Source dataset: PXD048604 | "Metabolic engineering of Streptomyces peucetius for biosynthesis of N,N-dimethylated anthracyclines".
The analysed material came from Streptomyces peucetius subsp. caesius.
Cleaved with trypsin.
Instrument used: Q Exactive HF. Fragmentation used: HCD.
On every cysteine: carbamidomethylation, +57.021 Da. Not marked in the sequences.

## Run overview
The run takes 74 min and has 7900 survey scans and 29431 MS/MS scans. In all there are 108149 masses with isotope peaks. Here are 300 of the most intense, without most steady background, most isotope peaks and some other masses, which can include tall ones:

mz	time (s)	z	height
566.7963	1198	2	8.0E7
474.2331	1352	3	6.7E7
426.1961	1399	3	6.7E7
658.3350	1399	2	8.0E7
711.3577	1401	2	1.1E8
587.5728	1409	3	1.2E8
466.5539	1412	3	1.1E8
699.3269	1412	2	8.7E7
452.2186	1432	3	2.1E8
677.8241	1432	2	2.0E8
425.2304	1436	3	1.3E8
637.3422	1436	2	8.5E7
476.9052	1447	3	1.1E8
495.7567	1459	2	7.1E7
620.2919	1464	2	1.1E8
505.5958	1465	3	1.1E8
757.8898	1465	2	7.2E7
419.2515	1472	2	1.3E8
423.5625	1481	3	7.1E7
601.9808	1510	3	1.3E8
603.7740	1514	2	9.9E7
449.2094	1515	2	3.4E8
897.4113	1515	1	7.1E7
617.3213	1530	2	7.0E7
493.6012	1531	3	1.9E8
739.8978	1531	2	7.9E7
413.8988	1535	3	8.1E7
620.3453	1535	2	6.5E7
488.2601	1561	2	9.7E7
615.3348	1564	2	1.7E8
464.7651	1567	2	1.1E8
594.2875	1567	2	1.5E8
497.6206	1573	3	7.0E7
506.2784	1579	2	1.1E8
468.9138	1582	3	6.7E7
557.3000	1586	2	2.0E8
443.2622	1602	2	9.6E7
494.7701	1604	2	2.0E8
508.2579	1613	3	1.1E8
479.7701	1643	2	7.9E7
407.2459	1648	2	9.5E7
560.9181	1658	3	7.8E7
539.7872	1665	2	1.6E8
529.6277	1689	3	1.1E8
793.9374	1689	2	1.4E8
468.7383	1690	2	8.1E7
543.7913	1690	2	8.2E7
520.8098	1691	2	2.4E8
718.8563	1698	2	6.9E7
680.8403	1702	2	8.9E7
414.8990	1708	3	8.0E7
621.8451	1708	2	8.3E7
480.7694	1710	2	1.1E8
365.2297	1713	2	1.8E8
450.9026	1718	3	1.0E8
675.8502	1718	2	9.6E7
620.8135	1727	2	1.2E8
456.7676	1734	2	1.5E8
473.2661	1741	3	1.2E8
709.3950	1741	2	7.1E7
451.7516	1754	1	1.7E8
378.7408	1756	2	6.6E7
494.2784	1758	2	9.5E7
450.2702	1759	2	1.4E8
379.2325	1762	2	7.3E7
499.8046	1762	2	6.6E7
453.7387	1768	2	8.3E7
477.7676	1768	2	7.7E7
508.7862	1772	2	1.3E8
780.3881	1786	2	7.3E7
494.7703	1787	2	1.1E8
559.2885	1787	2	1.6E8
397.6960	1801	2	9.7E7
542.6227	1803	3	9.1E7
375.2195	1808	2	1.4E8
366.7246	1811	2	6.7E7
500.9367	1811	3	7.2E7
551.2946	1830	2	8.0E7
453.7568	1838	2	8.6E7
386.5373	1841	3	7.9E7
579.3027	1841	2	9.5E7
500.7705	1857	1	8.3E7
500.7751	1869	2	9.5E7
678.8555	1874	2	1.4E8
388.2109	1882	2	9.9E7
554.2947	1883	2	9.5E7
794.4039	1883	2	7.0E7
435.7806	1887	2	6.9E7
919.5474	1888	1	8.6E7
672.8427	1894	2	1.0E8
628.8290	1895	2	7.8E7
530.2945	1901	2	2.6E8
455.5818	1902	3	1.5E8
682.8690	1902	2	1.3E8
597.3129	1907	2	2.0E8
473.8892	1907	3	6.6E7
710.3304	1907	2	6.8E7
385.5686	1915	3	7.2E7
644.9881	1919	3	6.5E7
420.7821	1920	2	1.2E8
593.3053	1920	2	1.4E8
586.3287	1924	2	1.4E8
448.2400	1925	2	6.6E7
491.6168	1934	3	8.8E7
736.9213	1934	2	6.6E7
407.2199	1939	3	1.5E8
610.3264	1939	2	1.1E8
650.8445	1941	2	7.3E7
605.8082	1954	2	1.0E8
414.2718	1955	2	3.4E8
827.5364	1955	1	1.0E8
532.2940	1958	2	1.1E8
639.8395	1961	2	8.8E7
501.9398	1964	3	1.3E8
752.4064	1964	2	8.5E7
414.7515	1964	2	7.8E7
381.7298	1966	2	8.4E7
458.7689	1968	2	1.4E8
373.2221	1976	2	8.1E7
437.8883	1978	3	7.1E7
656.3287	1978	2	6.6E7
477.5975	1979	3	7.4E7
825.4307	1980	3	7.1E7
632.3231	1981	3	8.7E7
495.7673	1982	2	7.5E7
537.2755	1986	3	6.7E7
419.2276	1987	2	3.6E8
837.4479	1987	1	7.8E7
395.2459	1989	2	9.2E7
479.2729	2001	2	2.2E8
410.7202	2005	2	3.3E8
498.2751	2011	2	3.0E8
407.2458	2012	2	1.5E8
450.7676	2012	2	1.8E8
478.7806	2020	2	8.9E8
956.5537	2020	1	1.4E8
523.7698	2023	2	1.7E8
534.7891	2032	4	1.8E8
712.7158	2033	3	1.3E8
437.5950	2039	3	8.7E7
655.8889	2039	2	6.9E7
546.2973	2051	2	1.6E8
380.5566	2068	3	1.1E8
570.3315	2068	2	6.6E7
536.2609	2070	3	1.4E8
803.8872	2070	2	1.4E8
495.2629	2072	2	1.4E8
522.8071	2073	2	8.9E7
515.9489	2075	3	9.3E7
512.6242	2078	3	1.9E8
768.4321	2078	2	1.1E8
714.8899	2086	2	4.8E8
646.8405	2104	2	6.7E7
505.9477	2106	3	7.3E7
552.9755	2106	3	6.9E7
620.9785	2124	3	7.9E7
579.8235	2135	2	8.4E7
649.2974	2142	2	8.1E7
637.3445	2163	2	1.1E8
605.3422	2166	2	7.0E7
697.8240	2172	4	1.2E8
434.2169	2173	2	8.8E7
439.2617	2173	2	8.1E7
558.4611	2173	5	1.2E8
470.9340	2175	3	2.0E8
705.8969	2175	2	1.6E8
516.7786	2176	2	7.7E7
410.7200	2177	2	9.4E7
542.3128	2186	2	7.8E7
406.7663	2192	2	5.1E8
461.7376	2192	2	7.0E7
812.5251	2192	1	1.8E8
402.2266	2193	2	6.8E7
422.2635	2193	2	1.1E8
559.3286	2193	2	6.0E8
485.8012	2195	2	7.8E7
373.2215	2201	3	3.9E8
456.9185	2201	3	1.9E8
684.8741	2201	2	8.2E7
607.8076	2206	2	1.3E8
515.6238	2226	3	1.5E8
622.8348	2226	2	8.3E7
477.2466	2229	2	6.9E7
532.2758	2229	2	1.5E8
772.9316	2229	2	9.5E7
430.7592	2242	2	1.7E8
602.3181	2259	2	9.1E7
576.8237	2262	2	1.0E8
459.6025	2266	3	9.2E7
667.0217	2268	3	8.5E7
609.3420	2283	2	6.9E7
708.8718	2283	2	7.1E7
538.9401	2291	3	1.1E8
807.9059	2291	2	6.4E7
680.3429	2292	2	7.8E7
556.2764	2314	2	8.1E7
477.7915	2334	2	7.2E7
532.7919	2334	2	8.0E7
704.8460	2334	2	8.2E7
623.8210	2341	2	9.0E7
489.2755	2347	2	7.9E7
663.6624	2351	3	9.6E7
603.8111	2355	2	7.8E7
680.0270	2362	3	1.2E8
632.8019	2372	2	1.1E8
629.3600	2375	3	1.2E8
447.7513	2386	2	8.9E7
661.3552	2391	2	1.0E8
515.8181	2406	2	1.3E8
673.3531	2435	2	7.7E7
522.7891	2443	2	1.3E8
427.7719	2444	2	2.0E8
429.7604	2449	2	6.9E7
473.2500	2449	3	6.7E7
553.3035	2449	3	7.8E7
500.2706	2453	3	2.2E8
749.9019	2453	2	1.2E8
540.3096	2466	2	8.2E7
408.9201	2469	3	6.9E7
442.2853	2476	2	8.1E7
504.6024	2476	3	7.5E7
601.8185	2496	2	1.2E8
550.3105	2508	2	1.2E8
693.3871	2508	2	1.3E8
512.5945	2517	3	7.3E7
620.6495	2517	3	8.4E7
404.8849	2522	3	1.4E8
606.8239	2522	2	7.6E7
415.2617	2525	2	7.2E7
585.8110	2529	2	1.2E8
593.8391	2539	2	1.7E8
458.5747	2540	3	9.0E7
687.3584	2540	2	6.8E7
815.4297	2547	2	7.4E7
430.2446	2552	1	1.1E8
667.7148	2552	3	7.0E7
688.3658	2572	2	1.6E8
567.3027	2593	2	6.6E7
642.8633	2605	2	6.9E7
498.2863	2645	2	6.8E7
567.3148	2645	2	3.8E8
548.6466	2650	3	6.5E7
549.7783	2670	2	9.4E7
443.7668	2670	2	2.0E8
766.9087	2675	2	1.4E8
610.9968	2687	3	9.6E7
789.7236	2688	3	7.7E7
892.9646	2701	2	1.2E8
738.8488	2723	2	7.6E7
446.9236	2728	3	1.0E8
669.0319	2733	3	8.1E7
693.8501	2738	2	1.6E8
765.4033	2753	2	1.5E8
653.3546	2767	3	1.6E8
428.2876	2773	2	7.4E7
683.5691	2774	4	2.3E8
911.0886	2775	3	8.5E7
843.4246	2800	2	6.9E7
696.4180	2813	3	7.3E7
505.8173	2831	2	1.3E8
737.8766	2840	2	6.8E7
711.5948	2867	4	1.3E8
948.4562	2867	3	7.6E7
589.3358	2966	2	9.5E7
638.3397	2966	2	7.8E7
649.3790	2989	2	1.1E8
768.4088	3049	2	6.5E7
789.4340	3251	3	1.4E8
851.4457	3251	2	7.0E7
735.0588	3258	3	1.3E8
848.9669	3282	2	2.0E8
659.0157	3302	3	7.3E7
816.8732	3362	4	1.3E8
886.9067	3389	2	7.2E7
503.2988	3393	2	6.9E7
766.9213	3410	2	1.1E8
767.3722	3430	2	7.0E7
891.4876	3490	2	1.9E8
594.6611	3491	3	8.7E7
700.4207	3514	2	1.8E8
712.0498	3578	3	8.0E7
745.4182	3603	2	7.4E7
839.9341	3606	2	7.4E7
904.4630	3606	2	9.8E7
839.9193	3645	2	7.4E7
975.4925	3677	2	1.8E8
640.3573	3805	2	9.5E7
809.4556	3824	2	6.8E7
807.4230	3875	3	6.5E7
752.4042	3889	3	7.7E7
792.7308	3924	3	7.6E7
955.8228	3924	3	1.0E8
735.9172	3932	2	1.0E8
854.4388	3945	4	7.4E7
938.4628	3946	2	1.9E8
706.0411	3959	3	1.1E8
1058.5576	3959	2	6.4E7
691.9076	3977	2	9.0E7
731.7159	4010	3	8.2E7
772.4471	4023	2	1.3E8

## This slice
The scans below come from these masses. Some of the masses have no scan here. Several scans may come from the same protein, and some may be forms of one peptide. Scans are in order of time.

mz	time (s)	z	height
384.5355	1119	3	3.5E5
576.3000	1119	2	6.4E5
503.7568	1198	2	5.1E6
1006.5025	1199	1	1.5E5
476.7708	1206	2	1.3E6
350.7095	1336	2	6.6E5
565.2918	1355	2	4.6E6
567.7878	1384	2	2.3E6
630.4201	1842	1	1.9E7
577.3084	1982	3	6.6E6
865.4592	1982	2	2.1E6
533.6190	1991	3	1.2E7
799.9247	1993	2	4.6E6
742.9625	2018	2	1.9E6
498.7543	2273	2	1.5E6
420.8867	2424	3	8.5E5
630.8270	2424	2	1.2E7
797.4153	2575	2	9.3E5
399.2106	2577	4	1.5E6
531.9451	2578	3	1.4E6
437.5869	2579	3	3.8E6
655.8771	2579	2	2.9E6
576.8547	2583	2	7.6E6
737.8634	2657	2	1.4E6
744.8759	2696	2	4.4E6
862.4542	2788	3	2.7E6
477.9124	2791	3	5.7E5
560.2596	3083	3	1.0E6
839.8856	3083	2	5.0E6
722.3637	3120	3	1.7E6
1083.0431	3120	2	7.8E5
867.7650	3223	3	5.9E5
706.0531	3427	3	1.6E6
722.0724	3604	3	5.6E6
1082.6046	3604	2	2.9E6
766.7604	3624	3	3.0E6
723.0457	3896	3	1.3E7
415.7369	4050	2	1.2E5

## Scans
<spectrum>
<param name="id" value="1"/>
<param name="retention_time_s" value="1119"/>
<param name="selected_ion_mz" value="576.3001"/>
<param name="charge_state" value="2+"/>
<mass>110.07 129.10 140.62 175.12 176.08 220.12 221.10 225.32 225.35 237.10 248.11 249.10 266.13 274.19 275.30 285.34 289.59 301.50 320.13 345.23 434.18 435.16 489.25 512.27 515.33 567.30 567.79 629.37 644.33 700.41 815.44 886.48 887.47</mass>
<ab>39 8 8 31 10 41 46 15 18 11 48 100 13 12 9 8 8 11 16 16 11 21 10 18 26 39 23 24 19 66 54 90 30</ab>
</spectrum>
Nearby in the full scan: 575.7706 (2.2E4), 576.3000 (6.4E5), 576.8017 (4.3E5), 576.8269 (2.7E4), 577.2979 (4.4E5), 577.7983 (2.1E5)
Best match: QHADANAVAVR
Assignment confidence: 0.99
Fragment ions:
175.12 → y1 +R
274.19 → y2 +V
345.23 → y3 +A
515.33 → y5 +AV
629.37 → y6 +N
700.41 → y7 +A
815.44 → y8 +D
886.48 → y9 +A
512.27 → y10++ +H
266.13 → b2 +QH
248.11 → b2-H2O
249.10 → b2-NH3
320.13 → b3-NH3
434.18 → b4-H2O
435.16 → b4-NH3
567.30 → precursor-H2O++
567.79 → precursor-NH3++
110.07 → immonium H

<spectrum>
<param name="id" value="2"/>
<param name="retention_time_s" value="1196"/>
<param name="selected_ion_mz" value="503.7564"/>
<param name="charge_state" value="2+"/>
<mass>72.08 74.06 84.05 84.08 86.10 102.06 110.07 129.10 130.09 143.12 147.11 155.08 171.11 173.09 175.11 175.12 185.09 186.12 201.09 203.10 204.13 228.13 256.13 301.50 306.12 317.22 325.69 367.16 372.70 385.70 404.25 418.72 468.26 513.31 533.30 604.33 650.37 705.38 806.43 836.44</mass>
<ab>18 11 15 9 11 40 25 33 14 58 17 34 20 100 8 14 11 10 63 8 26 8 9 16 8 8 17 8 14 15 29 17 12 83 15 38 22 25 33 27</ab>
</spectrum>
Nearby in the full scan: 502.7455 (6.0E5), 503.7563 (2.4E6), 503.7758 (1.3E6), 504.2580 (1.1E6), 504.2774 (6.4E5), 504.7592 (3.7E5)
Best match: AETTAESLGK
Assignment confidence: 0.99
Fragment ions:
147.11 → y1 +K
204.13 → y2 +G
317.22 → y3 +L
404.25 → y4 +S
533.30 → y5 +E
604.33 → y6 +A
705.38 → y7 +T
806.43 → y8 +T
201.09 → b2 +AE
129.10 → y1-H2O
130.09 → y1-NH3
186.12 → y2-H2O
173.09 → a2
74.06 → immonium T
84.05 → immonium E-H2O
84.08 → immonium K-NH3
86.10 → immonium L/I
102.06 → immonium E

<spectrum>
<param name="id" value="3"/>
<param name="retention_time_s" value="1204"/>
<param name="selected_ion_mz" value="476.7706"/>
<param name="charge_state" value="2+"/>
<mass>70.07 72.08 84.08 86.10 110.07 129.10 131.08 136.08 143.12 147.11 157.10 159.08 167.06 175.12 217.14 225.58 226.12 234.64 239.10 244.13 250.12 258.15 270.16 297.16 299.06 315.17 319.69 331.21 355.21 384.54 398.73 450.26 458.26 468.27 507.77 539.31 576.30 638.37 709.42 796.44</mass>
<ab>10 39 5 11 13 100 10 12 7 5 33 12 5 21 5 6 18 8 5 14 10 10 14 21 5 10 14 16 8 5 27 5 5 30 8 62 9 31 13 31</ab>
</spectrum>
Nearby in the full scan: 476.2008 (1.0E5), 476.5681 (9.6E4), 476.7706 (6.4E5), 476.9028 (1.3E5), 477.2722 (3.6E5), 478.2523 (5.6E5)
Best match: GVSAVAHGVR
Assignment confidence: 0.99
Fragment ions:
175.12 → y1 +R
331.21 → y3 +GV
468.27 → y4 +H
539.31 → y5 +A
270.16 → y5++
638.37 → y6 +V
319.69 → y6++
355.21 → y7++ +A
796.44 → y8 +S
398.73 → y8++
157.10 → b2 +GV
244.13 → b3 +S
315.17 → b4 +A
450.26 → y4-H2O
226.12 → b3-H2O
297.16 → b4-H2O
129.10 → a2
131.08 → internal SA-CO
159.08 → internal SA
258.15 → internal VSA
72.08 → immonium V
110.07 → immonium H

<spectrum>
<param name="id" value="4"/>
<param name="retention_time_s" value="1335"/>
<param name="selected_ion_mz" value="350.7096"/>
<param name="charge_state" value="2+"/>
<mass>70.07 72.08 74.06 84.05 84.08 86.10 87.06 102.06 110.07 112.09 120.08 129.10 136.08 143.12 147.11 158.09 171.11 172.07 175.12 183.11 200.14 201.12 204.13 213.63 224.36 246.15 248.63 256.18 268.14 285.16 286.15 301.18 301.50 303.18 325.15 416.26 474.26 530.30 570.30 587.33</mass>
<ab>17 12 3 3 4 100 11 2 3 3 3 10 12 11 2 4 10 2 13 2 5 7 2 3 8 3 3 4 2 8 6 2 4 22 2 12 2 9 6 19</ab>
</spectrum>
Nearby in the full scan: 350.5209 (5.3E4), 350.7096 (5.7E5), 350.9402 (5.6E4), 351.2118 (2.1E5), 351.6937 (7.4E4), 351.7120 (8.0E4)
Best match: LGNLGAR
Assignment confidence: 0.99
Source protein: Protein-export membrane protein SecF (secF, A0ABY6I2W2)
Fragment ions:
175.12 → y1 +R
246.15 → y2 +A
303.18 → y3 +G
416.26 → y4 +L
530.30 → y5 +N
587.33 → y6 +G
171.11 → b2 +LG
285.16 → b3 +N
158.09 → y1-NH3
286.15 → y3-NH3
570.30 → y6-NH3
143.12 → a2
172.07 → internal GN
86.10 → immonium L/I
87.06 → immonium N
112.09 → immonium R-NH3

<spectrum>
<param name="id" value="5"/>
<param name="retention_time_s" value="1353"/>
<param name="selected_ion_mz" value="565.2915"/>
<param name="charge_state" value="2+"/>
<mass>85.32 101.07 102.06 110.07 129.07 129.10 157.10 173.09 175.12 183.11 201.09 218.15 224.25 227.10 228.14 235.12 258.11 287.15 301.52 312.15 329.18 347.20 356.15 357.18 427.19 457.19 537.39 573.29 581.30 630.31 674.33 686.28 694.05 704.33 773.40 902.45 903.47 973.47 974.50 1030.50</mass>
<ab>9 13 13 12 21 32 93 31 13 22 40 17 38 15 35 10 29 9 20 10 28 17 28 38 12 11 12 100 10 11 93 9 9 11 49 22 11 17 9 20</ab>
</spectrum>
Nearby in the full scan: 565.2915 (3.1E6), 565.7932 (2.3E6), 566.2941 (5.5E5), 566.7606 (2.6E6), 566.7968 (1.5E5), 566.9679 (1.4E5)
Best match: VGAEVTPEEAK
Assignment confidence: 0.99
Source protein: RidA family protein (OGH68_20035, A0ABY6ICR8)
Fragment ions:
218.15 → y2 +AK
347.20 → y3 +E
573.29 → y5 +PE
287.15 → y5++
674.33 → y6 +T
773.40 → y7 +V
902.45 → y8 +E
973.47 → y9 +A
1030.50 → y10 +G
157.10 → b2 +VG
228.14 → b3 +A
357.18 → b4 +E
329.18 → y3-H2O
129.10 → a2
101.07 → internal GA-CO
129.07 → internal GA
173.09 → internal AE-CO
201.09 → internal AE
227.10 → internal PE
258.11 → internal GAE
356.15 → internal PEE
457.19 → internal TPEE
102.06 → immonium E

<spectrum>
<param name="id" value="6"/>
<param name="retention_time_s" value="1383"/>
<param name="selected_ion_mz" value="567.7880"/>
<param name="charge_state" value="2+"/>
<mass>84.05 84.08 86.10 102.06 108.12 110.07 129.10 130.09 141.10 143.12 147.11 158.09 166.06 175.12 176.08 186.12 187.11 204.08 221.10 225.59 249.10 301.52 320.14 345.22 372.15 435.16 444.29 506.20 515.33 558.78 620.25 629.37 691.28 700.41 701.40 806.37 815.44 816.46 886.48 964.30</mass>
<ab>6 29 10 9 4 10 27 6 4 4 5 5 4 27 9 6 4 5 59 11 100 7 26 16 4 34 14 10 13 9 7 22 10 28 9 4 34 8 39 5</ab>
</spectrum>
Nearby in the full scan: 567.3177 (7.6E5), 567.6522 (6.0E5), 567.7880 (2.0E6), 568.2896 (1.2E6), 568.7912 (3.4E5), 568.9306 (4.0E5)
Relative to scan 1, the neutral mass is about 17.02 Da lighter. The peaks in common include scan 1's y1, y3, y5, y6, y7, y8 and y9. Shifted by that mass: that scan's b2 to 249.10.
Best match: (-17.03)-QHADANAVAVR
Assignment confidence: 0.99
Fragment ions:
175.12 → y1 +R
345.22 → y3 +AV
444.29 → y4 +V
515.33 → y5 +A
629.37 → y6 +N
700.41 → y7 +A
815.44 → y8 +D
886.48 → y9 +A
249.10 → b2 +(-17.03)-QH
320.14 → b3 +A
435.16 → b4 +D
506.20 → b5 +A
620.25 → b6 +N
691.28 → b7 +A
158.09 → y1-NH3
84.05 → a1
221.10 → a2
558.78 → precursor-H2O++
372.15 → internal ADAN
110.07 → immonium H

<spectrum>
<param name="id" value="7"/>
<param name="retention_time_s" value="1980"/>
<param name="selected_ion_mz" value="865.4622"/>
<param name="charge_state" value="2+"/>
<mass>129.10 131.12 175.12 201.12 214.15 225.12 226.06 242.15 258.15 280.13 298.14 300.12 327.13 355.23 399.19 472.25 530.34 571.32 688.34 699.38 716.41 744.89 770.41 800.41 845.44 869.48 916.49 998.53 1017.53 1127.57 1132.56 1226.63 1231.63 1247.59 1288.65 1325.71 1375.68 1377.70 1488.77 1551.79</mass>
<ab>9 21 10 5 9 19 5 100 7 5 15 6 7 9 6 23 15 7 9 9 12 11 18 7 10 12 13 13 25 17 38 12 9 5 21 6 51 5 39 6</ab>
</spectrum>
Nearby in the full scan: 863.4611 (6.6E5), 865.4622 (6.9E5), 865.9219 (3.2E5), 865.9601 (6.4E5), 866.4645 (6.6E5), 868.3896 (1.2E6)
Best match: IQISGVDTAEADRVQK
Assignment confidence: 0.99
Source protein: Protein-export membrane protein SecF (secF, A0ABY6I2W2)
Fragment ions:
530.34 → y4
716.41 → y6 +AD
845.44 → y7 +E
916.49 → y8 +A
1017.53 → y9 +T
1132.56 → y10 +D
1231.63 → y11 +V
1288.65 → y12 +G
1375.68 → y13 +S
688.34 → y13++
1488.77 → y14 +I
744.89 → y14++
242.15 → b2 +IQ
355.23 → b3 +I
129.10 → y1-H2O
258.15 → y2-NH3
699.38 → y6-NH3
225.12 → b2-NH3
214.15 → a2
201.12 → internal IS

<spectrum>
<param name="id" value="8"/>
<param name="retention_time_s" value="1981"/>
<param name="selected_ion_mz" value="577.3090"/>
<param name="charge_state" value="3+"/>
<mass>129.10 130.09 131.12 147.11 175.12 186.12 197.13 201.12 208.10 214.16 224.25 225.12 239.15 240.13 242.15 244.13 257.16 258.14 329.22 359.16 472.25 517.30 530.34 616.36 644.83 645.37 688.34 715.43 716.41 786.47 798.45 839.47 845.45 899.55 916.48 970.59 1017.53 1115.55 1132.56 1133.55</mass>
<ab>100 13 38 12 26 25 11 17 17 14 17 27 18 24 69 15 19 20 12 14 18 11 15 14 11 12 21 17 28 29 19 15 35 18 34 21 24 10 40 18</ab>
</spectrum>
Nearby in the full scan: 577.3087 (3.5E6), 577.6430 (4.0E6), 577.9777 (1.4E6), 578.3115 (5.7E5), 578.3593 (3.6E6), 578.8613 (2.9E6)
Same neutral mass as scan 7, in a different charge state and at about the same time. Shared peaks include scan 7's b2, y4, y6, y7, y8, y9, y10 and y13++.
Best match: IQISGVDTAEADRVQK
Assignment confidence: 0.99
Source protein: Protein-export membrane protein SecF (secF, A0ABY6I2W2)
Fragment ions:
147.11 → y1 +K
530.34 → y4 +RVQ
645.37 → y5 +D
716.41 → y6 +A
845.45 → y7 +E
916.48 → y8 +A
1017.53 → y9 +T
1132.56 → y10 +D
644.83 → y12++ +GV
688.34 → y13++ +S
242.15 → b2 +IQ
129.10 → y1-H2O
130.09 → y1-NH3
258.14 → y2-NH3
257.16 → y4-NH3++
1115.55 → y10-NH3
225.12 → b2-NH3
214.16 → a2
201.12 → internal IS
244.13 → internal SGV
359.16 → internal SGVD

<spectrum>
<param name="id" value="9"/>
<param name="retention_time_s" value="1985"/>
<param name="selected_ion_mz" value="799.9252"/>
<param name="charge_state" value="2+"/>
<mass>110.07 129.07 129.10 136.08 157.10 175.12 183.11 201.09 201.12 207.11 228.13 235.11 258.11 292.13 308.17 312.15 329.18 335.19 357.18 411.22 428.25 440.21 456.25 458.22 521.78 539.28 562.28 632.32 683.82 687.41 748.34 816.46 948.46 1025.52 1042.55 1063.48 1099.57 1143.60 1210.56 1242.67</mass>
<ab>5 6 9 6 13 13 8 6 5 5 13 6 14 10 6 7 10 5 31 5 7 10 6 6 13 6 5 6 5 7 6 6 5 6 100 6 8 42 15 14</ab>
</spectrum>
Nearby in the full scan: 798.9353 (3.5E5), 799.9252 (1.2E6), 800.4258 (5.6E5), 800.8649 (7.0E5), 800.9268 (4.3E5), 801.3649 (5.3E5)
Against scan 5, the neutral mass is about 469.27 Da heavier. Recurring here: scan 5's b2, b3 and b4. Shifted by that mass, divided by the ion's charge: scan 5's y2 to 687.41 (y6 here), y3 to 816.46 (y7 here), y5 to 1042.55 (y9 here), y5++ to 521.78 (y9++ here), y6 to 1143.60 (y10 here).
Best match: VGAEVTPEEAKELAR
Assignment confidence: 0.99
Source protein: RidA family protein (OGH68_20035, A0ABY6ICR8)
Fragment ions:
175.12 → y1 +R
687.41 → y6
816.46 → y7 +E
1042.55 → y9 +PE
521.78 → y9++
1143.60 → y10 +T
1242.67 → y11 +V
157.10 → b2 +VG
228.13 → b3 +A
357.18 → b4 +E
456.25 → b5 +V
1025.52 → y9-NH3
539.28 → b6-H2O
129.10 → a2
329.18 → a4
428.25 → a5
129.07 → internal GA
183.11 → internal VT-H2O
201.09 → internal AE
201.12 → internal VT
258.11 → internal GAE
458.22 → internal EEAK
Apparently also in the isolation window: AYGVFDEEKGCAVR (2+, m/z 800.88): b2 235.11, b3 292.13, y5 562.28, y8 948.46, y9 1063.48, y10 1210.56

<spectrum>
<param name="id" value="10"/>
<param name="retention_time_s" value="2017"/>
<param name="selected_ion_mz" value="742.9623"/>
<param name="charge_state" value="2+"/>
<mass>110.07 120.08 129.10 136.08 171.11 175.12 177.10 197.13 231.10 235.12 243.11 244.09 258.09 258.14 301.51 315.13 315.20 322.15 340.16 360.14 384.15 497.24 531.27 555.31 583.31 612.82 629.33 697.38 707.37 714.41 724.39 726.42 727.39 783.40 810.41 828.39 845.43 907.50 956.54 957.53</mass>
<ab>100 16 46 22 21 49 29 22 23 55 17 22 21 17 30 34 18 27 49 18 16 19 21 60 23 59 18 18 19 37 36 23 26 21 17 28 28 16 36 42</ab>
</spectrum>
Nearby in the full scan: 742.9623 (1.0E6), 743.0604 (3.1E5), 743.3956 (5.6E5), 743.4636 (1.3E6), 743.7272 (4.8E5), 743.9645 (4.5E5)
Best match: unidentified

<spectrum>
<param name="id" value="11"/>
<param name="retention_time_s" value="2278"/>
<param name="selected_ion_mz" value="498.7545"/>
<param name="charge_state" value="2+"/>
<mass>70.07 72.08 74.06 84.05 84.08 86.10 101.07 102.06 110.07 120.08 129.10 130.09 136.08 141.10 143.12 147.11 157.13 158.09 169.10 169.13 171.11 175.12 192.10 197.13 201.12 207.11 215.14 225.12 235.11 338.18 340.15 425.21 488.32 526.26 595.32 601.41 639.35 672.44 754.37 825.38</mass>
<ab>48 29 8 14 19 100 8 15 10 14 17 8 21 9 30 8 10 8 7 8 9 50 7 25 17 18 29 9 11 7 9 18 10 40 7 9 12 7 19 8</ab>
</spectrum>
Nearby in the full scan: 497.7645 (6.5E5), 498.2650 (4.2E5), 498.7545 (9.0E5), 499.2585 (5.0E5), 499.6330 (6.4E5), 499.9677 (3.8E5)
Best match: ELDLTSYR
Assignment confidence: 0.99
Fragment ions:
175.12 → y1 +R
338.18 → y2 +Y
425.21 → y3 +S
526.26 → y4 +T
639.35 → y5 +L
754.37 → y6 +D
158.09 → y1-NH3
225.12 → b2-H2O
340.15 → b3-H2O
102.06 → a1
215.14 → a2
74.06 → immonium T
84.05 → immonium E-H2O
86.10 → immonium L/I
136.08 → immonium Y

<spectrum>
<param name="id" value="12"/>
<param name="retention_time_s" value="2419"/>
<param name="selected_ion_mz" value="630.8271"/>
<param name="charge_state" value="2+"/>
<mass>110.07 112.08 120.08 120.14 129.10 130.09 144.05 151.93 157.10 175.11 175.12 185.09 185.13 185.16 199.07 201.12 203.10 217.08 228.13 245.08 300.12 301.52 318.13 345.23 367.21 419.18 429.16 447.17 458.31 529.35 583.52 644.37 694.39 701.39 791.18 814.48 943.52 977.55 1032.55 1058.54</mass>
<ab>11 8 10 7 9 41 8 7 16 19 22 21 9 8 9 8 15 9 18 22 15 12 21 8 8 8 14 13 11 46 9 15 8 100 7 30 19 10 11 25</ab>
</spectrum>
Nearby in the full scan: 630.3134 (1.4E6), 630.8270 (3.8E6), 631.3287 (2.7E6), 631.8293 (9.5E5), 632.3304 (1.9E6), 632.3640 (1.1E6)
Best match: TTDEIGDALAVR
Assignment confidence: 0.99
Source protein: 3-isopropylmalate dehydrogenase (leuB, A0ABY6IC86)
Fragment ions:
175.12 → y1 +R
345.23 → y3 +AV
458.31 → y4 +L
529.35 → y5 +A
644.37 → y6 +D
701.39 → y7 +G
814.48 → y8 +I
943.52 → y9 +E
1058.54 → y10 +D
203.10 → b2 +TT
318.13 → b3 +D
447.17 → b4 +E
185.09 → b2-H2O
300.12 → b3-H2O
429.16 → b4-H2O
175.11 → a2
419.18 → a4
185.13 → internal AL
199.07 → internal TD-H2O
217.08 → internal TD
245.08 → internal DE

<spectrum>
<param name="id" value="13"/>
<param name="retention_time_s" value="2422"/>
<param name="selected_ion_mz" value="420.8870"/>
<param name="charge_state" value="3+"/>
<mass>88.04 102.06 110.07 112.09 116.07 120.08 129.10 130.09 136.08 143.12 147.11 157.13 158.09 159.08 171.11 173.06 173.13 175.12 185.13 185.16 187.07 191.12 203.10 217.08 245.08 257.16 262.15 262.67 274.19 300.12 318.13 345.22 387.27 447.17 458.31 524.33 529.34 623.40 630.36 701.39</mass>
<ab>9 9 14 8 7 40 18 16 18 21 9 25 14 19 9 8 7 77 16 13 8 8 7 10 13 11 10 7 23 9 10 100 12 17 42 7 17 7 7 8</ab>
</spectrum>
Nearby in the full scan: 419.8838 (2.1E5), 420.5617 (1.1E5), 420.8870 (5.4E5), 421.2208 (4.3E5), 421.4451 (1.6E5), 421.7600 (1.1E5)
The same neutral mass as scan 12, in a different charge state and at about the same time. The peaks in common include that scan's b2, b3, b4, y1, y3, y4, y5 and y7.
Best match: TTDEIGDALAVR
Assignment confidence: 0.99
Source protein: 3-isopropylmalate dehydrogenase (leuB, A0ABY6IC86)
Fragment ions:
175.12 → y1 +R
274.19 → y2 +V
345.22 → y3 +A
458.31 → y4 +L
529.34 → y5 +A
701.39 → y7 +GD
203.10 → b2 +TT
318.13 → b3 +D
447.17 → b4 +E
158.09 → y1-NH3
257.16 → y2-NH3
300.12 → b3-H2O
143.12 → internal IG-CO
157.13 → internal AL-CO
159.08 → internal DA-CO
171.11 → internal IG
173.06 → internal GD
185.13 → internal AL
187.07 → internal DA
217.08 → internal TD
245.08 → internal DE
88.04 → immonium D
102.06 → immonium E
112.09 → immonium R-NH3

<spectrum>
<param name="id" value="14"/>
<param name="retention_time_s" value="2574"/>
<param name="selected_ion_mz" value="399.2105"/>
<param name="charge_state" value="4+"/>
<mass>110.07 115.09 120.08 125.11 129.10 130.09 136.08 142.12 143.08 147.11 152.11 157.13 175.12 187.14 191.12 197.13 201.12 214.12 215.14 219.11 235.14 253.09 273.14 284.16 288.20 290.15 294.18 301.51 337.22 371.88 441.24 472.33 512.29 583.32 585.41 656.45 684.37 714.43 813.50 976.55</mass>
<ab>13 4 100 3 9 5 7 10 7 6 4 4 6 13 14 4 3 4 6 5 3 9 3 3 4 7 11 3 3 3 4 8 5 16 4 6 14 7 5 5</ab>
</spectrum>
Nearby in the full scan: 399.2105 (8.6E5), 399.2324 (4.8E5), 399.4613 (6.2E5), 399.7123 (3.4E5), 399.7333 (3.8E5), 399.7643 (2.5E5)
Best match: FAFDHYVNLRPSK
Assignment confidence: 0.99
Source protein: 3-isopropylmalate dehydrogenase (leuB, A0ABY6IC86)
Fragment ions:
147.11 → y1 +K
714.43 → y6
813.50 → y7 +V
976.55 → y8 +Y
371.88 → y9+++ +H
219.11 → b2 +FA
129.10 → y1-H2O
130.09 → y1-NH3
191.12 → a2
214.12 → internal VN
253.09 → internal DH
110.07 → immonium H
120.08 → immonium F
136.08 → immonium Y

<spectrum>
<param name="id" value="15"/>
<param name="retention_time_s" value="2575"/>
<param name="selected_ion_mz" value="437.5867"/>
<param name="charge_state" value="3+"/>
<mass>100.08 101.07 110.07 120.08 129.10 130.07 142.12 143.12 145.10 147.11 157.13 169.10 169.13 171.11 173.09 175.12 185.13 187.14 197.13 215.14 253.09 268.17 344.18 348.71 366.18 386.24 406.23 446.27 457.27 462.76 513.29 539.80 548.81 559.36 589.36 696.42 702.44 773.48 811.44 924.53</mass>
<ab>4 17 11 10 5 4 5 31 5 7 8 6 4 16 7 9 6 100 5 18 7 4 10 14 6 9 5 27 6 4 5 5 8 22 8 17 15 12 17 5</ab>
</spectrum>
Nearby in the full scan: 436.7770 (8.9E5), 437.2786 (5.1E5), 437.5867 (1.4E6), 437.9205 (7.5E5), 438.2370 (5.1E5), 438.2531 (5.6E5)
Best match: TLATIDHITLGR
Assignment confidence: 0.99
Fragment ions:
175.12 → y1 +R
446.27 → y4 +TLG
559.36 → y5 +I
696.42 → y6 +H
348.71 → y6++
811.44 → y7 +D
406.23 → y7++
924.53 → y8 +I
462.76 → y8++
513.29 → y9++ +T
548.81 → y10++ +A
215.14 → b2 +TL
539.80 → y10-H2O++
197.13 → b2-H2O
268.17 → b3-H2O
187.14 → a2
143.12 → internal LG-CO
145.10 → internal AT-CO
157.13 → internal LA-CO
171.11 → internal LG
173.09 → internal AT
185.13 → internal LA
253.09 → internal DH
366.18 → internal IDH
110.07 → immonium H

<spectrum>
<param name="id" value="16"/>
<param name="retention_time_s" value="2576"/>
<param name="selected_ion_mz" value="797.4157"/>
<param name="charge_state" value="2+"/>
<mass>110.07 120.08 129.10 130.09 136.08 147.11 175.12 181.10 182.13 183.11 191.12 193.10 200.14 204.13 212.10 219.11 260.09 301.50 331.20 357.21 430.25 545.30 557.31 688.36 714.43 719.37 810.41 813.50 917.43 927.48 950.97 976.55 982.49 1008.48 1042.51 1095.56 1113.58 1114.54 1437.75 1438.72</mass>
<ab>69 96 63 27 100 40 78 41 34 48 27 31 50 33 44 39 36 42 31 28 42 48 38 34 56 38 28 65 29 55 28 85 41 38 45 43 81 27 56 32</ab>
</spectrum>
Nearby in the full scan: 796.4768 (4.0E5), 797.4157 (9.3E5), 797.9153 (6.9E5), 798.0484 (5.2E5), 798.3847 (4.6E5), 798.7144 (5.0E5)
The same neutral mass as scan 14, at another charge and at about the same time. The peaks in common include scan 14's b2, y1, y6, y7 and y8.
Best match: FAFDHYVNLRPSK
Assignment confidence: 0.99
Source protein: 3-isopropylmalate dehydrogenase (leuB, A0ABY6IC86)
Fragment ions:
147.11 → y1 +K
331.20 → y3 +PS
714.43 → y6 +NLR
813.50 → y7 +V
976.55 → y8 +Y
557.31 → y9++ +H
688.36 → y11++ +FD
219.11 → b2 +FA
129.10 → y1-H2O
130.09 → y1-NH3
191.12 → a2
110.07 → immonium H
120.08 → immonium F
136.08 → immonium Y

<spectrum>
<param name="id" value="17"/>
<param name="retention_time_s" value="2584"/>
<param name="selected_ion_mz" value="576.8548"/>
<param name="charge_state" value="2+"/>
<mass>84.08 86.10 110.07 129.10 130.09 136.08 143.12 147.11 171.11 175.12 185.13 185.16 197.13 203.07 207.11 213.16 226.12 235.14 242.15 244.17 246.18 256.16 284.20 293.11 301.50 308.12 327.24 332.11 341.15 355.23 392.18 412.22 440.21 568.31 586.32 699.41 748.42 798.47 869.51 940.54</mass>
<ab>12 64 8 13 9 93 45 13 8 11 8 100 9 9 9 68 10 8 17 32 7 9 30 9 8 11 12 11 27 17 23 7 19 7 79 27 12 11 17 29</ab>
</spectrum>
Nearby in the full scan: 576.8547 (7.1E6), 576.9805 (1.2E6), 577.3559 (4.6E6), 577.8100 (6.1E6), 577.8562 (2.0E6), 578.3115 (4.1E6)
Best match: VLAAVLPQDVK
Assignment confidence: 0.99
Source protein: 3-isopropylmalate dehydrogenase (leuB, A0ABY6IC86)
Fragment ions:
147.11 → y1 +K
246.18 → y2 +V
586.32 → y5 +PQD
699.41 → y6 +L
798.47 → y7 +V
869.51 → y8 +A
940.54 → y9 +A
213.16 → b2 +VL
284.20 → b3 +A
355.23 → b4 +A
129.10 → y1-H2O
130.09 → y1-NH3
568.31 → y5-H2O
185.16 → a2
327.24 → a4
143.12 → internal AV-CO
171.11 → internal AV
185.13 → internal LA
226.12 → internal PQ
242.15 → internal AAV
256.16 → internal LAA
341.15 → internal PQD
440.21 → internal PQDV
84.08 → immonium K-NH3
86.10 → immonium L/I

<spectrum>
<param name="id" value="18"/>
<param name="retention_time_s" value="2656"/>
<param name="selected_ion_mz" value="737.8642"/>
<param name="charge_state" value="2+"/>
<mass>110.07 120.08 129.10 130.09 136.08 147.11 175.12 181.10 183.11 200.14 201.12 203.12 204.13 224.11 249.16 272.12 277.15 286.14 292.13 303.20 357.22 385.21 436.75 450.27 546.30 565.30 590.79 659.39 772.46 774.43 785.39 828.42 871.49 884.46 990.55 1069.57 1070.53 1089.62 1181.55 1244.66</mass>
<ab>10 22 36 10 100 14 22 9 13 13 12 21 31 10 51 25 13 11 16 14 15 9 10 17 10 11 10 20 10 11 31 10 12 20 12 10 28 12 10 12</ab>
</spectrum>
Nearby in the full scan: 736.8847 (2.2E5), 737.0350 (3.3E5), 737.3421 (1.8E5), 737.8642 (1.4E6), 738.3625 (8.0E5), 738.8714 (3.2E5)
Best match: LYQGEVGYDFVGK
Assignment confidence: 0.99
Source protein: Protein-export membrane protein SecF (secF, A0ABY6I2W2)
Fragment ions:
147.11 → y1 +K
204.13 → y2 +G
303.20 → y3 +V
450.27 → y4 +F
565.30 → y5 +D
785.39 → y7 +GY
884.46 → y8 +V
1070.53 → y10 +GE
277.15 → b2 +LY
129.10 → y1-H2O
130.09 → y1-NH3
1181.55 → y11-NH3
590.79 → y11-H2O++
249.16 → a2
286.14 → internal GEV
292.13 → internal YQ
120.08 → immonium F
136.08 → immonium Y

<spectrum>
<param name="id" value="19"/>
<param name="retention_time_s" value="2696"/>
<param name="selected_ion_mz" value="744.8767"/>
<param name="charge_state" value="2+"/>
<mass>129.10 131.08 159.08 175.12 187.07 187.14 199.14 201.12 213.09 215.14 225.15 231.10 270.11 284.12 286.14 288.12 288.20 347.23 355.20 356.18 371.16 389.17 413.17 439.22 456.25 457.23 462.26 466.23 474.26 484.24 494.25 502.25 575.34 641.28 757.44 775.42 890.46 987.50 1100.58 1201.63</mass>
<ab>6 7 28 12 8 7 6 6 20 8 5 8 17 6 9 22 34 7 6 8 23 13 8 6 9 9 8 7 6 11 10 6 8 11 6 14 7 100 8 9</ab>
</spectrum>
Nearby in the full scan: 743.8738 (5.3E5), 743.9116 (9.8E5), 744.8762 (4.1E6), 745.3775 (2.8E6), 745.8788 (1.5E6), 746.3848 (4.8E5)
Best match: TGETLPDAELDSLK
Assignment confidence: 0.99
Source protein: 3-isopropylmalate dehydrogenase (leuB, A0ABY6IC86)
Fragment ions:
347.23 → y3 +SLK
462.26 → y4 +D
575.34 → y5 +L
775.42 → y7 +AE
890.46 → y8 +D
987.50 → y9 +P
494.25 → y9++
1100.58 → y10 +L
1201.63 → y11 +T
159.08 → b2 +TG
288.12 → b3 +E
389.17 → b4 +T
502.25 → b5 +L
129.10 → y1-H2O
270.11 → b3-H2O
371.16 → b4-H2O
484.24 → b5-H2O
131.08 → a2
474.26 → a5
187.07 → internal GE
187.14 → internal TL-CO
201.12 → internal SL
213.09 → internal PD
215.14 → internal TL
231.10 → internal ET
284.12 → internal PDA
413.17 → internal PDAE
641.28 → internal PDAELD

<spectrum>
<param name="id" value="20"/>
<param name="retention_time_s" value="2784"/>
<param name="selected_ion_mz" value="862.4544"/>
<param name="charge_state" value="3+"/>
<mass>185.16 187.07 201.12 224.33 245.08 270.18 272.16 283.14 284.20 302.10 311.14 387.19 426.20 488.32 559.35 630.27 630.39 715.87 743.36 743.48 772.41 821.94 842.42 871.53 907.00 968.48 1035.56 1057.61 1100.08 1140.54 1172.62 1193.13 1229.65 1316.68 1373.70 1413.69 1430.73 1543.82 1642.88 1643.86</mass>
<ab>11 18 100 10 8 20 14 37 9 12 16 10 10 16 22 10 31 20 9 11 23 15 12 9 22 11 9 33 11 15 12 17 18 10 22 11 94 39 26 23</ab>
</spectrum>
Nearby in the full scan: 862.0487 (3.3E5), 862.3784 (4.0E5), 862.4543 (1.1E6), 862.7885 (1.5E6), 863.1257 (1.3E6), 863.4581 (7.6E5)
Best match: TVADEGSLGIVIGGSGN(+0.98)GEQIAANKVK
Assignment confidence: 0.98
Fragment ions:
488.32 → y4
559.35 → y5 +A
630.39 → y6 +A
743.48 → y7 +I
871.53 → y8 +Q
1057.61 → y10 +GE
1172.62 → y11 +N(+0.98)
1229.65 → y12 +G
1316.68 → y13 +S
1373.70 → y14 +G
1430.73 → y15 +G
715.87 → y15++
1543.82 → y16 +I
772.41 → y16++
1642.88 → y17 +V
821.94 → y17++
907.00 → y19++ +GI
1035.56 → y22++ +GSL
1100.08 → y23++ +E
1193.13 → y25++ +AD
201.12 → b2 +TV
272.16 → b3 +A
387.19 → b4 +D
1413.69 → y15-NH3
187.07 → internal AD
245.08 → internal DE
270.18 → internal GIV
284.20 → internal LGI
302.10 → internal DEG

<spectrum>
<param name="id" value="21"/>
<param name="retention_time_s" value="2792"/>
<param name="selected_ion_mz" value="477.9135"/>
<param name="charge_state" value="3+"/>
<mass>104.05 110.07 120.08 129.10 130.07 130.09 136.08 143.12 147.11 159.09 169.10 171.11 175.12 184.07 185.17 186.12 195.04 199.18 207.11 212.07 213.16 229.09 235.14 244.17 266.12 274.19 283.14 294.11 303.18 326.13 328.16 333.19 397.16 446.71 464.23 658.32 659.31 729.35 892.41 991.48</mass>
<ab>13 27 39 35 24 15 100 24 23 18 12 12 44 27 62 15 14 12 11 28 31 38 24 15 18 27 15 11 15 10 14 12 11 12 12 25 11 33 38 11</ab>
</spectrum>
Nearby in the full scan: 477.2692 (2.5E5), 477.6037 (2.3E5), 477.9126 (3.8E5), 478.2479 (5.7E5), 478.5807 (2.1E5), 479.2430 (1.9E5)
Best match: NNVLVYAGHMWK
Assignment confidence: 0.99
Source protein: 3-isopropylmalate dehydrogenase (leuB, A0ABY6IC86)
Fragment ions:
147.11 → y1 +K
333.19 → y2 +W
464.23 → y3 +M
658.32 → y5 +GH
729.35 → y6 +A
892.41 → y7 +Y
446.71 → y7++
991.48 → y8 +V
229.09 → b2 +NN
328.16 → b3 +V
129.10 → y1-H2O
130.09 → y1-NH3
212.07 → b2-NH3
185.17 → internal VL-CO
213.16 → internal VL
326.13 → internal GHM
397.16 → internal AGHM
104.05 → immonium M
110.07 → immonium H
136.08 → immonium Y
159.09 → immonium W

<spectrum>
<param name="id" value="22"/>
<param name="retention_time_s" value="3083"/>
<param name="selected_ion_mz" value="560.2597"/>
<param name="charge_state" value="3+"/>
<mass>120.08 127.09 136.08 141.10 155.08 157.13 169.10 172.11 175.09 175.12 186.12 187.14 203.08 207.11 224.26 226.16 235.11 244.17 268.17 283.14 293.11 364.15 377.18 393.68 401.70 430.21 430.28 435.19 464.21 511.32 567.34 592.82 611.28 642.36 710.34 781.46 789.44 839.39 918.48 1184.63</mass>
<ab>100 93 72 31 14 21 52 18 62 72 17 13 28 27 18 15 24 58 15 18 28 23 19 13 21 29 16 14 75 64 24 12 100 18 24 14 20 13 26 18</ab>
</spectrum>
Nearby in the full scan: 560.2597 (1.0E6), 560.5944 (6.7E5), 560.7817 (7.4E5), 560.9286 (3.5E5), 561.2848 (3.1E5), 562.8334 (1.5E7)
Best match: LAYEAYEEVFSSDR
Assignment confidence: 0.90
Fragment ions:
175.12 → y1 +R
377.18 → y3 +SD
464.21 → y4 +S
611.28 → y5 +F
710.34 → y6 +V
839.39 → y7 +E
157.13 → a2
364.15 → internal AYE
435.19 → internal AYEA
120.08 → immonium F
136.08 → immonium Y

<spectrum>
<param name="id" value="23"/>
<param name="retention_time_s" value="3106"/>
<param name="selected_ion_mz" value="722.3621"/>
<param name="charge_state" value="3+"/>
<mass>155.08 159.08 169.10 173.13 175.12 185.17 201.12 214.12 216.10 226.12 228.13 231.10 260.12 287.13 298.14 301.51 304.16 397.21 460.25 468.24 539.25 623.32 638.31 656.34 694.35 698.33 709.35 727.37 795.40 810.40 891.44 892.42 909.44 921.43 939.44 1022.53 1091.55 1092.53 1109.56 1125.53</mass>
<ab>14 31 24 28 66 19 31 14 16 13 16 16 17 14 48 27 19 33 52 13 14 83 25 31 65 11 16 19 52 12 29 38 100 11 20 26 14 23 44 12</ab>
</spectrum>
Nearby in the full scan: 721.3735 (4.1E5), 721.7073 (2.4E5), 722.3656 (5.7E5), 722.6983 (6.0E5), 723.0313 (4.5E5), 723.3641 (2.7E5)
Best match: TGTPAEVATEVSLNTAYGVER
Assignment confidence: 0.99
Source protein: 3-isopropylmalate dehydrogenase (leuB, A0ABY6IC86)
Fragment ions:
175.12 → y1 +R
304.16 → y2 +E
460.25 → y4 +GV
623.32 → y5 +Y
694.35 → y6 +A
795.40 → y7 +T
909.44 → y8 +N
1022.53 → y9 +L
1109.56 → y10 +S
159.08 → b2 +TG
260.12 → b3 +T
727.37 → b8
287.13 → y2-NH3
891.44 → y8-H2O
892.42 → y8-NH3
1091.55 → y10-H2O
1092.53 → y10-NH3
539.25 → b6-H2O
638.31 → b7-H2O
709.35 → b8-H2O
810.40 → b9-H2O
939.44 → b10-H2O
169.10 → internal PA
173.13 → internal SL-CO
201.12 → internal SL
216.10 → internal NT
228.13 → internal LN
231.10 → internal TE
298.14 → internal PAE
397.21 → internal PAEV
468.24 → internal PAEVA

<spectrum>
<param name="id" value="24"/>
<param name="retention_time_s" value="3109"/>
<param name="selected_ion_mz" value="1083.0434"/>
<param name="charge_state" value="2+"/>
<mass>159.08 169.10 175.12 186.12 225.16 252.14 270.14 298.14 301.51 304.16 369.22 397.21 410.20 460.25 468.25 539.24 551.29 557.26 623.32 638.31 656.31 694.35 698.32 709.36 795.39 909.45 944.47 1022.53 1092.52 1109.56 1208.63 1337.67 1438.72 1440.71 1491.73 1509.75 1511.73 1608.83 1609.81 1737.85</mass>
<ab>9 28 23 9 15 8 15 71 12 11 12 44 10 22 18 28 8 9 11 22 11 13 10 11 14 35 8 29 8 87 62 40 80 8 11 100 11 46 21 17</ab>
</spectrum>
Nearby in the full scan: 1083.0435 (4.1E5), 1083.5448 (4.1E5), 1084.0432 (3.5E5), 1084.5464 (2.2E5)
Same neutral mass as scan 23, at another charge and at about the same time. Shared peaks include scan 23's y2, y4, y5, y6, y7, y8, y9 and y10.
Best match: TGTPAEVATEVSLNTAYGVER
Assignment confidence: 0.99
Source protein: 3-isopropylmalate dehydrogenase (leuB, A0ABY6IC86)
Fragment ions:
175.12 → y1 +R
304.16 → y2 +E
460.25 → y4 +GV
623.32 → y5 +Y
694.35 → y6 +A
795.39 → y7 +T
909.45 → y8 +N
1022.53 → y9 +L
1109.56 → y10 +S
1208.63 → y11 +V
1337.67 → y12 +E
1438.72 → y13 +T
1509.75 → y14 +A
1608.83 → y15 +V
1737.85 → y16 +E
159.08 → b2 +TG
557.26 → b6
656.31 → b7 +V
1092.52 → y10-NH3
1491.73 → y14-H2O
944.47 → y18-H2O++
410.20 → b5-H2O
539.24 → b6-H2O
638.31 → b7-H2O
709.36 → b8-H2O
169.10 → internal PA
252.14 → internal TPA-H2O
270.14 → internal TPA
298.14 → internal PAE
397.21 → internal PAEV
468.25 → internal PAEVA

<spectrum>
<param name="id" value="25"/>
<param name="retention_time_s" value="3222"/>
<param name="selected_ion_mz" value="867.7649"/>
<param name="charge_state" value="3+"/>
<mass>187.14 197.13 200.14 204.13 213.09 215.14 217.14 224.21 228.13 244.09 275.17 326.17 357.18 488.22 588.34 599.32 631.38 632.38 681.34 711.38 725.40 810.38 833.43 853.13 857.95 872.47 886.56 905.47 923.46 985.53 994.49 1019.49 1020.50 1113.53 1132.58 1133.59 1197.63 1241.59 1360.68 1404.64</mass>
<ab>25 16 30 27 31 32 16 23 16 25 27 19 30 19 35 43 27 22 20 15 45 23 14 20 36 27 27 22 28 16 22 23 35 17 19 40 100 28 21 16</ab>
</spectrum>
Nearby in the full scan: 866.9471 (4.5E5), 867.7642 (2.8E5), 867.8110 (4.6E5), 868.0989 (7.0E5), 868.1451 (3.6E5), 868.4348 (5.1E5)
Best match: no peptide assigned

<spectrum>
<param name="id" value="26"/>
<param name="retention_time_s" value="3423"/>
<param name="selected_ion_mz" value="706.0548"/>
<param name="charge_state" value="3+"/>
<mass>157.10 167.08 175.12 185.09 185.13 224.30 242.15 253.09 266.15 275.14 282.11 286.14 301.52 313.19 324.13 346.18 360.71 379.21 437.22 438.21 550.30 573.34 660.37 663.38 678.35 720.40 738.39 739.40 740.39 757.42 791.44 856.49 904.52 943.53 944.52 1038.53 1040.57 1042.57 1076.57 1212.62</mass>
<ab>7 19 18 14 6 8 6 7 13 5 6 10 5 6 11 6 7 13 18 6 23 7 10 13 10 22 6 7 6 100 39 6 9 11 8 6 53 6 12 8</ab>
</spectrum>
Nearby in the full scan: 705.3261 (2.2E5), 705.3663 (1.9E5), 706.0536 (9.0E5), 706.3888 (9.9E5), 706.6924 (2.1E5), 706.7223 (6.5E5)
Best match: HDAILLGAIGDPSVPSGVLER
Assignment confidence: 0.99
Source protein: 3-isopropylmalate dehydrogenase (leuB, A0ABY6IC86)
Fragment ions:
175.12 → y1 +R
573.34 → y5
660.37 → y6 +S
757.42 → y7 +P
379.21 → y7++
856.49 → y8 +V
943.53 → y9 +S
1040.57 → y10 +P
1212.62 → y12 +GD
253.09 → b2 +HD
324.13 → b3 +A
437.22 → b4 +I
550.30 → b5 +L
663.38 → b6 +L
720.40 → b7 +G
360.71 → b7++
791.44 → b8 +A
904.52 → b9 +I
1076.57 → b11 +GD
740.39 → y7-NH3
157.10 → internal GV
167.08 → internal PS-H2O
185.09 → internal PS
185.13 → internal AI
242.15 → internal LGA
286.14 → internal IGD

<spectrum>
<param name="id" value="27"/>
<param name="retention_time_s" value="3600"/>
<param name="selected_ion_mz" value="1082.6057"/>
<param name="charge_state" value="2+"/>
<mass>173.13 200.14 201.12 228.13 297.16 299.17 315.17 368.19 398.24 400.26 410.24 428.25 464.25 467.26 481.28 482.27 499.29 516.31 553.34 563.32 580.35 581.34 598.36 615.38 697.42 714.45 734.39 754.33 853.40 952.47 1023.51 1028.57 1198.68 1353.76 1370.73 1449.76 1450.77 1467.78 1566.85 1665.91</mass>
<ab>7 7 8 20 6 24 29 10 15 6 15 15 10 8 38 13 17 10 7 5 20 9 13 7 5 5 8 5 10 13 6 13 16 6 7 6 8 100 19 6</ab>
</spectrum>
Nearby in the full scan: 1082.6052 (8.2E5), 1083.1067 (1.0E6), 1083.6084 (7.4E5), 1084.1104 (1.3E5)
Best match: SINLAVVPGDGIGQEVVAQGLK
Assignment confidence: 0.99
Source protein: 3-isopropylmalate dehydrogenase (leuB, A0ABY6IC86)
Fragment ions:
516.31 → y5
615.38 → y6 +V
714.45 → y7 +V
1028.57 → y10 +GQE
1198.68 → y12 +GI
1370.73 → y14 +GD
1467.78 → y15 +P
734.39 → y15++
1566.85 → y16 +V
1665.91 → y17 +V
201.12 → b2 +SI
315.17 → b3 +N
428.25 → b4 +L
499.29 → b5 +A
598.36 → b6 +V
697.42 → b7 +V
1450.77 → b15
1449.76 → y15-H2O
297.16 → b3-H2O
410.24 → b4-H2O
481.28 → b5-H2O
580.35 → b6-H2O
173.13 → a2
400.26 → a4
200.14 → internal IN-CO
228.13 → internal IN
299.17 → internal NLA
398.24 → internal NLAV

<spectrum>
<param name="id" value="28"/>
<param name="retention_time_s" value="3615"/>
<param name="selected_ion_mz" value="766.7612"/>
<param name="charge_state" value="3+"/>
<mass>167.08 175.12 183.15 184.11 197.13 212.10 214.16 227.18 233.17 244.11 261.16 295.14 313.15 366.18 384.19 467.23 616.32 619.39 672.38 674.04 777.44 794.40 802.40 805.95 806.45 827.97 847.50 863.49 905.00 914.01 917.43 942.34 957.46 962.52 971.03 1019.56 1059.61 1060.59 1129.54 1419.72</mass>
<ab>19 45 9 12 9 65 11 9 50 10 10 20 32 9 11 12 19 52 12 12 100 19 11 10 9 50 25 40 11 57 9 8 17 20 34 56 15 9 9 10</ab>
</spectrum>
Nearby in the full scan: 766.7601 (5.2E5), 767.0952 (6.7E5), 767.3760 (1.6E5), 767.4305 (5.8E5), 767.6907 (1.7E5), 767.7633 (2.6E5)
Best match: LFPNTATPLAGRPDIDFVVVR
Assignment confidence: 0.99
Source protein: 3-isopropylmalate dehydrogenase (leuB, A0ABY6IC86)
Fragment ions:
175.12 → y1 +R
619.39 → y5
847.50 → y7 +ID
672.38 → y12++
777.44 → y14++ +PL
827.97 → y15++ +T
863.49 → y16++ +A
914.01 → y17++ +T
971.03 → y18++ +N
1019.56 → y19++ +P
261.16 → b2 +LF
905.00 → y17-H2O++
233.17 → a2
184.11 → internal PN-CO
212.10 → internal PN
295.14 → internal PNT-H2O
313.15 → internal PNT
384.19 → internal PNTA

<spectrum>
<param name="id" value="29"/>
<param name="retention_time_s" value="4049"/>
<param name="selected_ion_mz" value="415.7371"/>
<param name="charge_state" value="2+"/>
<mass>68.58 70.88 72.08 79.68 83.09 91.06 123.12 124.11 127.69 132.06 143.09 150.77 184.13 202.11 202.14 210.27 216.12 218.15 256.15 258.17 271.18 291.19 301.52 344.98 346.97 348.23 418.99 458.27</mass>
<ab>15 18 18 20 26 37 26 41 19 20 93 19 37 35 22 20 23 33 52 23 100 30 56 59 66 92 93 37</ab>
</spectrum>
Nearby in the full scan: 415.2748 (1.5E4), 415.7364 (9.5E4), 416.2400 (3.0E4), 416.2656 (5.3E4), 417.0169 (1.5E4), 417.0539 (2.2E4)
Best match: unidentified

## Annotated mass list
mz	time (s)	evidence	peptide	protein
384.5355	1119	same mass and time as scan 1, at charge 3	QHADANAVAVR	-
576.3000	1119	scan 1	QHADANAVAVR	-
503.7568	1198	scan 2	AETTAESLGK	-
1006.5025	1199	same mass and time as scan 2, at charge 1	AETTAESLGK	-
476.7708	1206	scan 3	GVSAVAHGVR	-
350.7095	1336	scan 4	LGNLGAR	secF
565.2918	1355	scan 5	VGAEVTPEEAK	RidA family protein (A0ABY6ICR8)
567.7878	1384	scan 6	(-17.03)-QHADANAVAVR	-
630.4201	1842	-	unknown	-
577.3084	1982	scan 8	IQISGVDTAEADRVQK	secF
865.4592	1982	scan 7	IQISGVDTAEADRVQK	secF
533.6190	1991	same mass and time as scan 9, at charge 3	VGAEVTPEEAKELAR	RidA family protein (A0ABY6ICR8)
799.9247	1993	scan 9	VGAEVTPEEAKELAR	RidA family protein (A0ABY6ICR8)
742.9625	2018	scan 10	unknown	-
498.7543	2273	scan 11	ELDLTSYR	-
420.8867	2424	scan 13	TTDEIGDALAVR	leuB
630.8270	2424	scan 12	TTDEIGDALAVR	leuB
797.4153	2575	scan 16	FAFDHYVNLRPSK	leuB
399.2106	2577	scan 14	FAFDHYVNLRPSK	leuB
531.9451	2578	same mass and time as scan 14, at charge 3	FAFDHYVNLRPSK	leuB
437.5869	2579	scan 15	TLATIDHITLGR	-
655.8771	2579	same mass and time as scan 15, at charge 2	TLATIDHITLGR	-
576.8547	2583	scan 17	VLAAVLPQDVK	leuB
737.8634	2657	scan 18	LYQGEVGYDFVGK	secF
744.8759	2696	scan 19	TGETLPDAELDSLK	leuB
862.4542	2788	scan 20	TVADEGSLGIVIGGSGN(+0.98)GEQIAANKVK	-
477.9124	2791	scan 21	NNVLVYAGHMWK	leuB
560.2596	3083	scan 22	LAYEAYEEVFSSDR	-
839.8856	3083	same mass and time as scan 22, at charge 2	LAYEAYEEVFSSDR	-
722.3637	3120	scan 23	TGTPAEVATEVSLNTAYGVER	leuB
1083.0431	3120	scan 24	TGTPAEVATEVSLNTAYGVER	leuB
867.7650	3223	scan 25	unknown	-
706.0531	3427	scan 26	HDAILLGAIGDPSVPSGVLER	leuB
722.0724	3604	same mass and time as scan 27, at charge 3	SINLAVVPGDGIGQEVVAQGLK	leuB
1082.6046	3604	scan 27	SINLAVVPGDGIGQEVVAQGLK	leuB
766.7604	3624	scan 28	LFPNTATPLAGRPDIDFVVVR	leuB
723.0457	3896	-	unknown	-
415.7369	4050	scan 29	unknown	-

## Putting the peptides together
- Scans 4, 7, 8 and 18: 3 peptides of Protein-export membrane protein SecF (secF, A0ABY6I2W2). These scans cover residues 4-23 and 95-110 of its 369 residues.
- Scans 5 and 9: 2 peptides of RidA family protein (OGH68_20035, A0ABY6ICR8). These scans cover residues 55-69 of its 158 residues.
- Scans 12, 13, 14, 16, 17, 19, 21, 23, 24, 26, 27 and 28: 9 peptides of 3-isopropylmalate dehydrogenase (leuB, A0ABY6IC86). These scans cover residues 4-36, 52-65, 67-87, 95-128, 144-164, 187-198 and 333-344 of its 347 residues.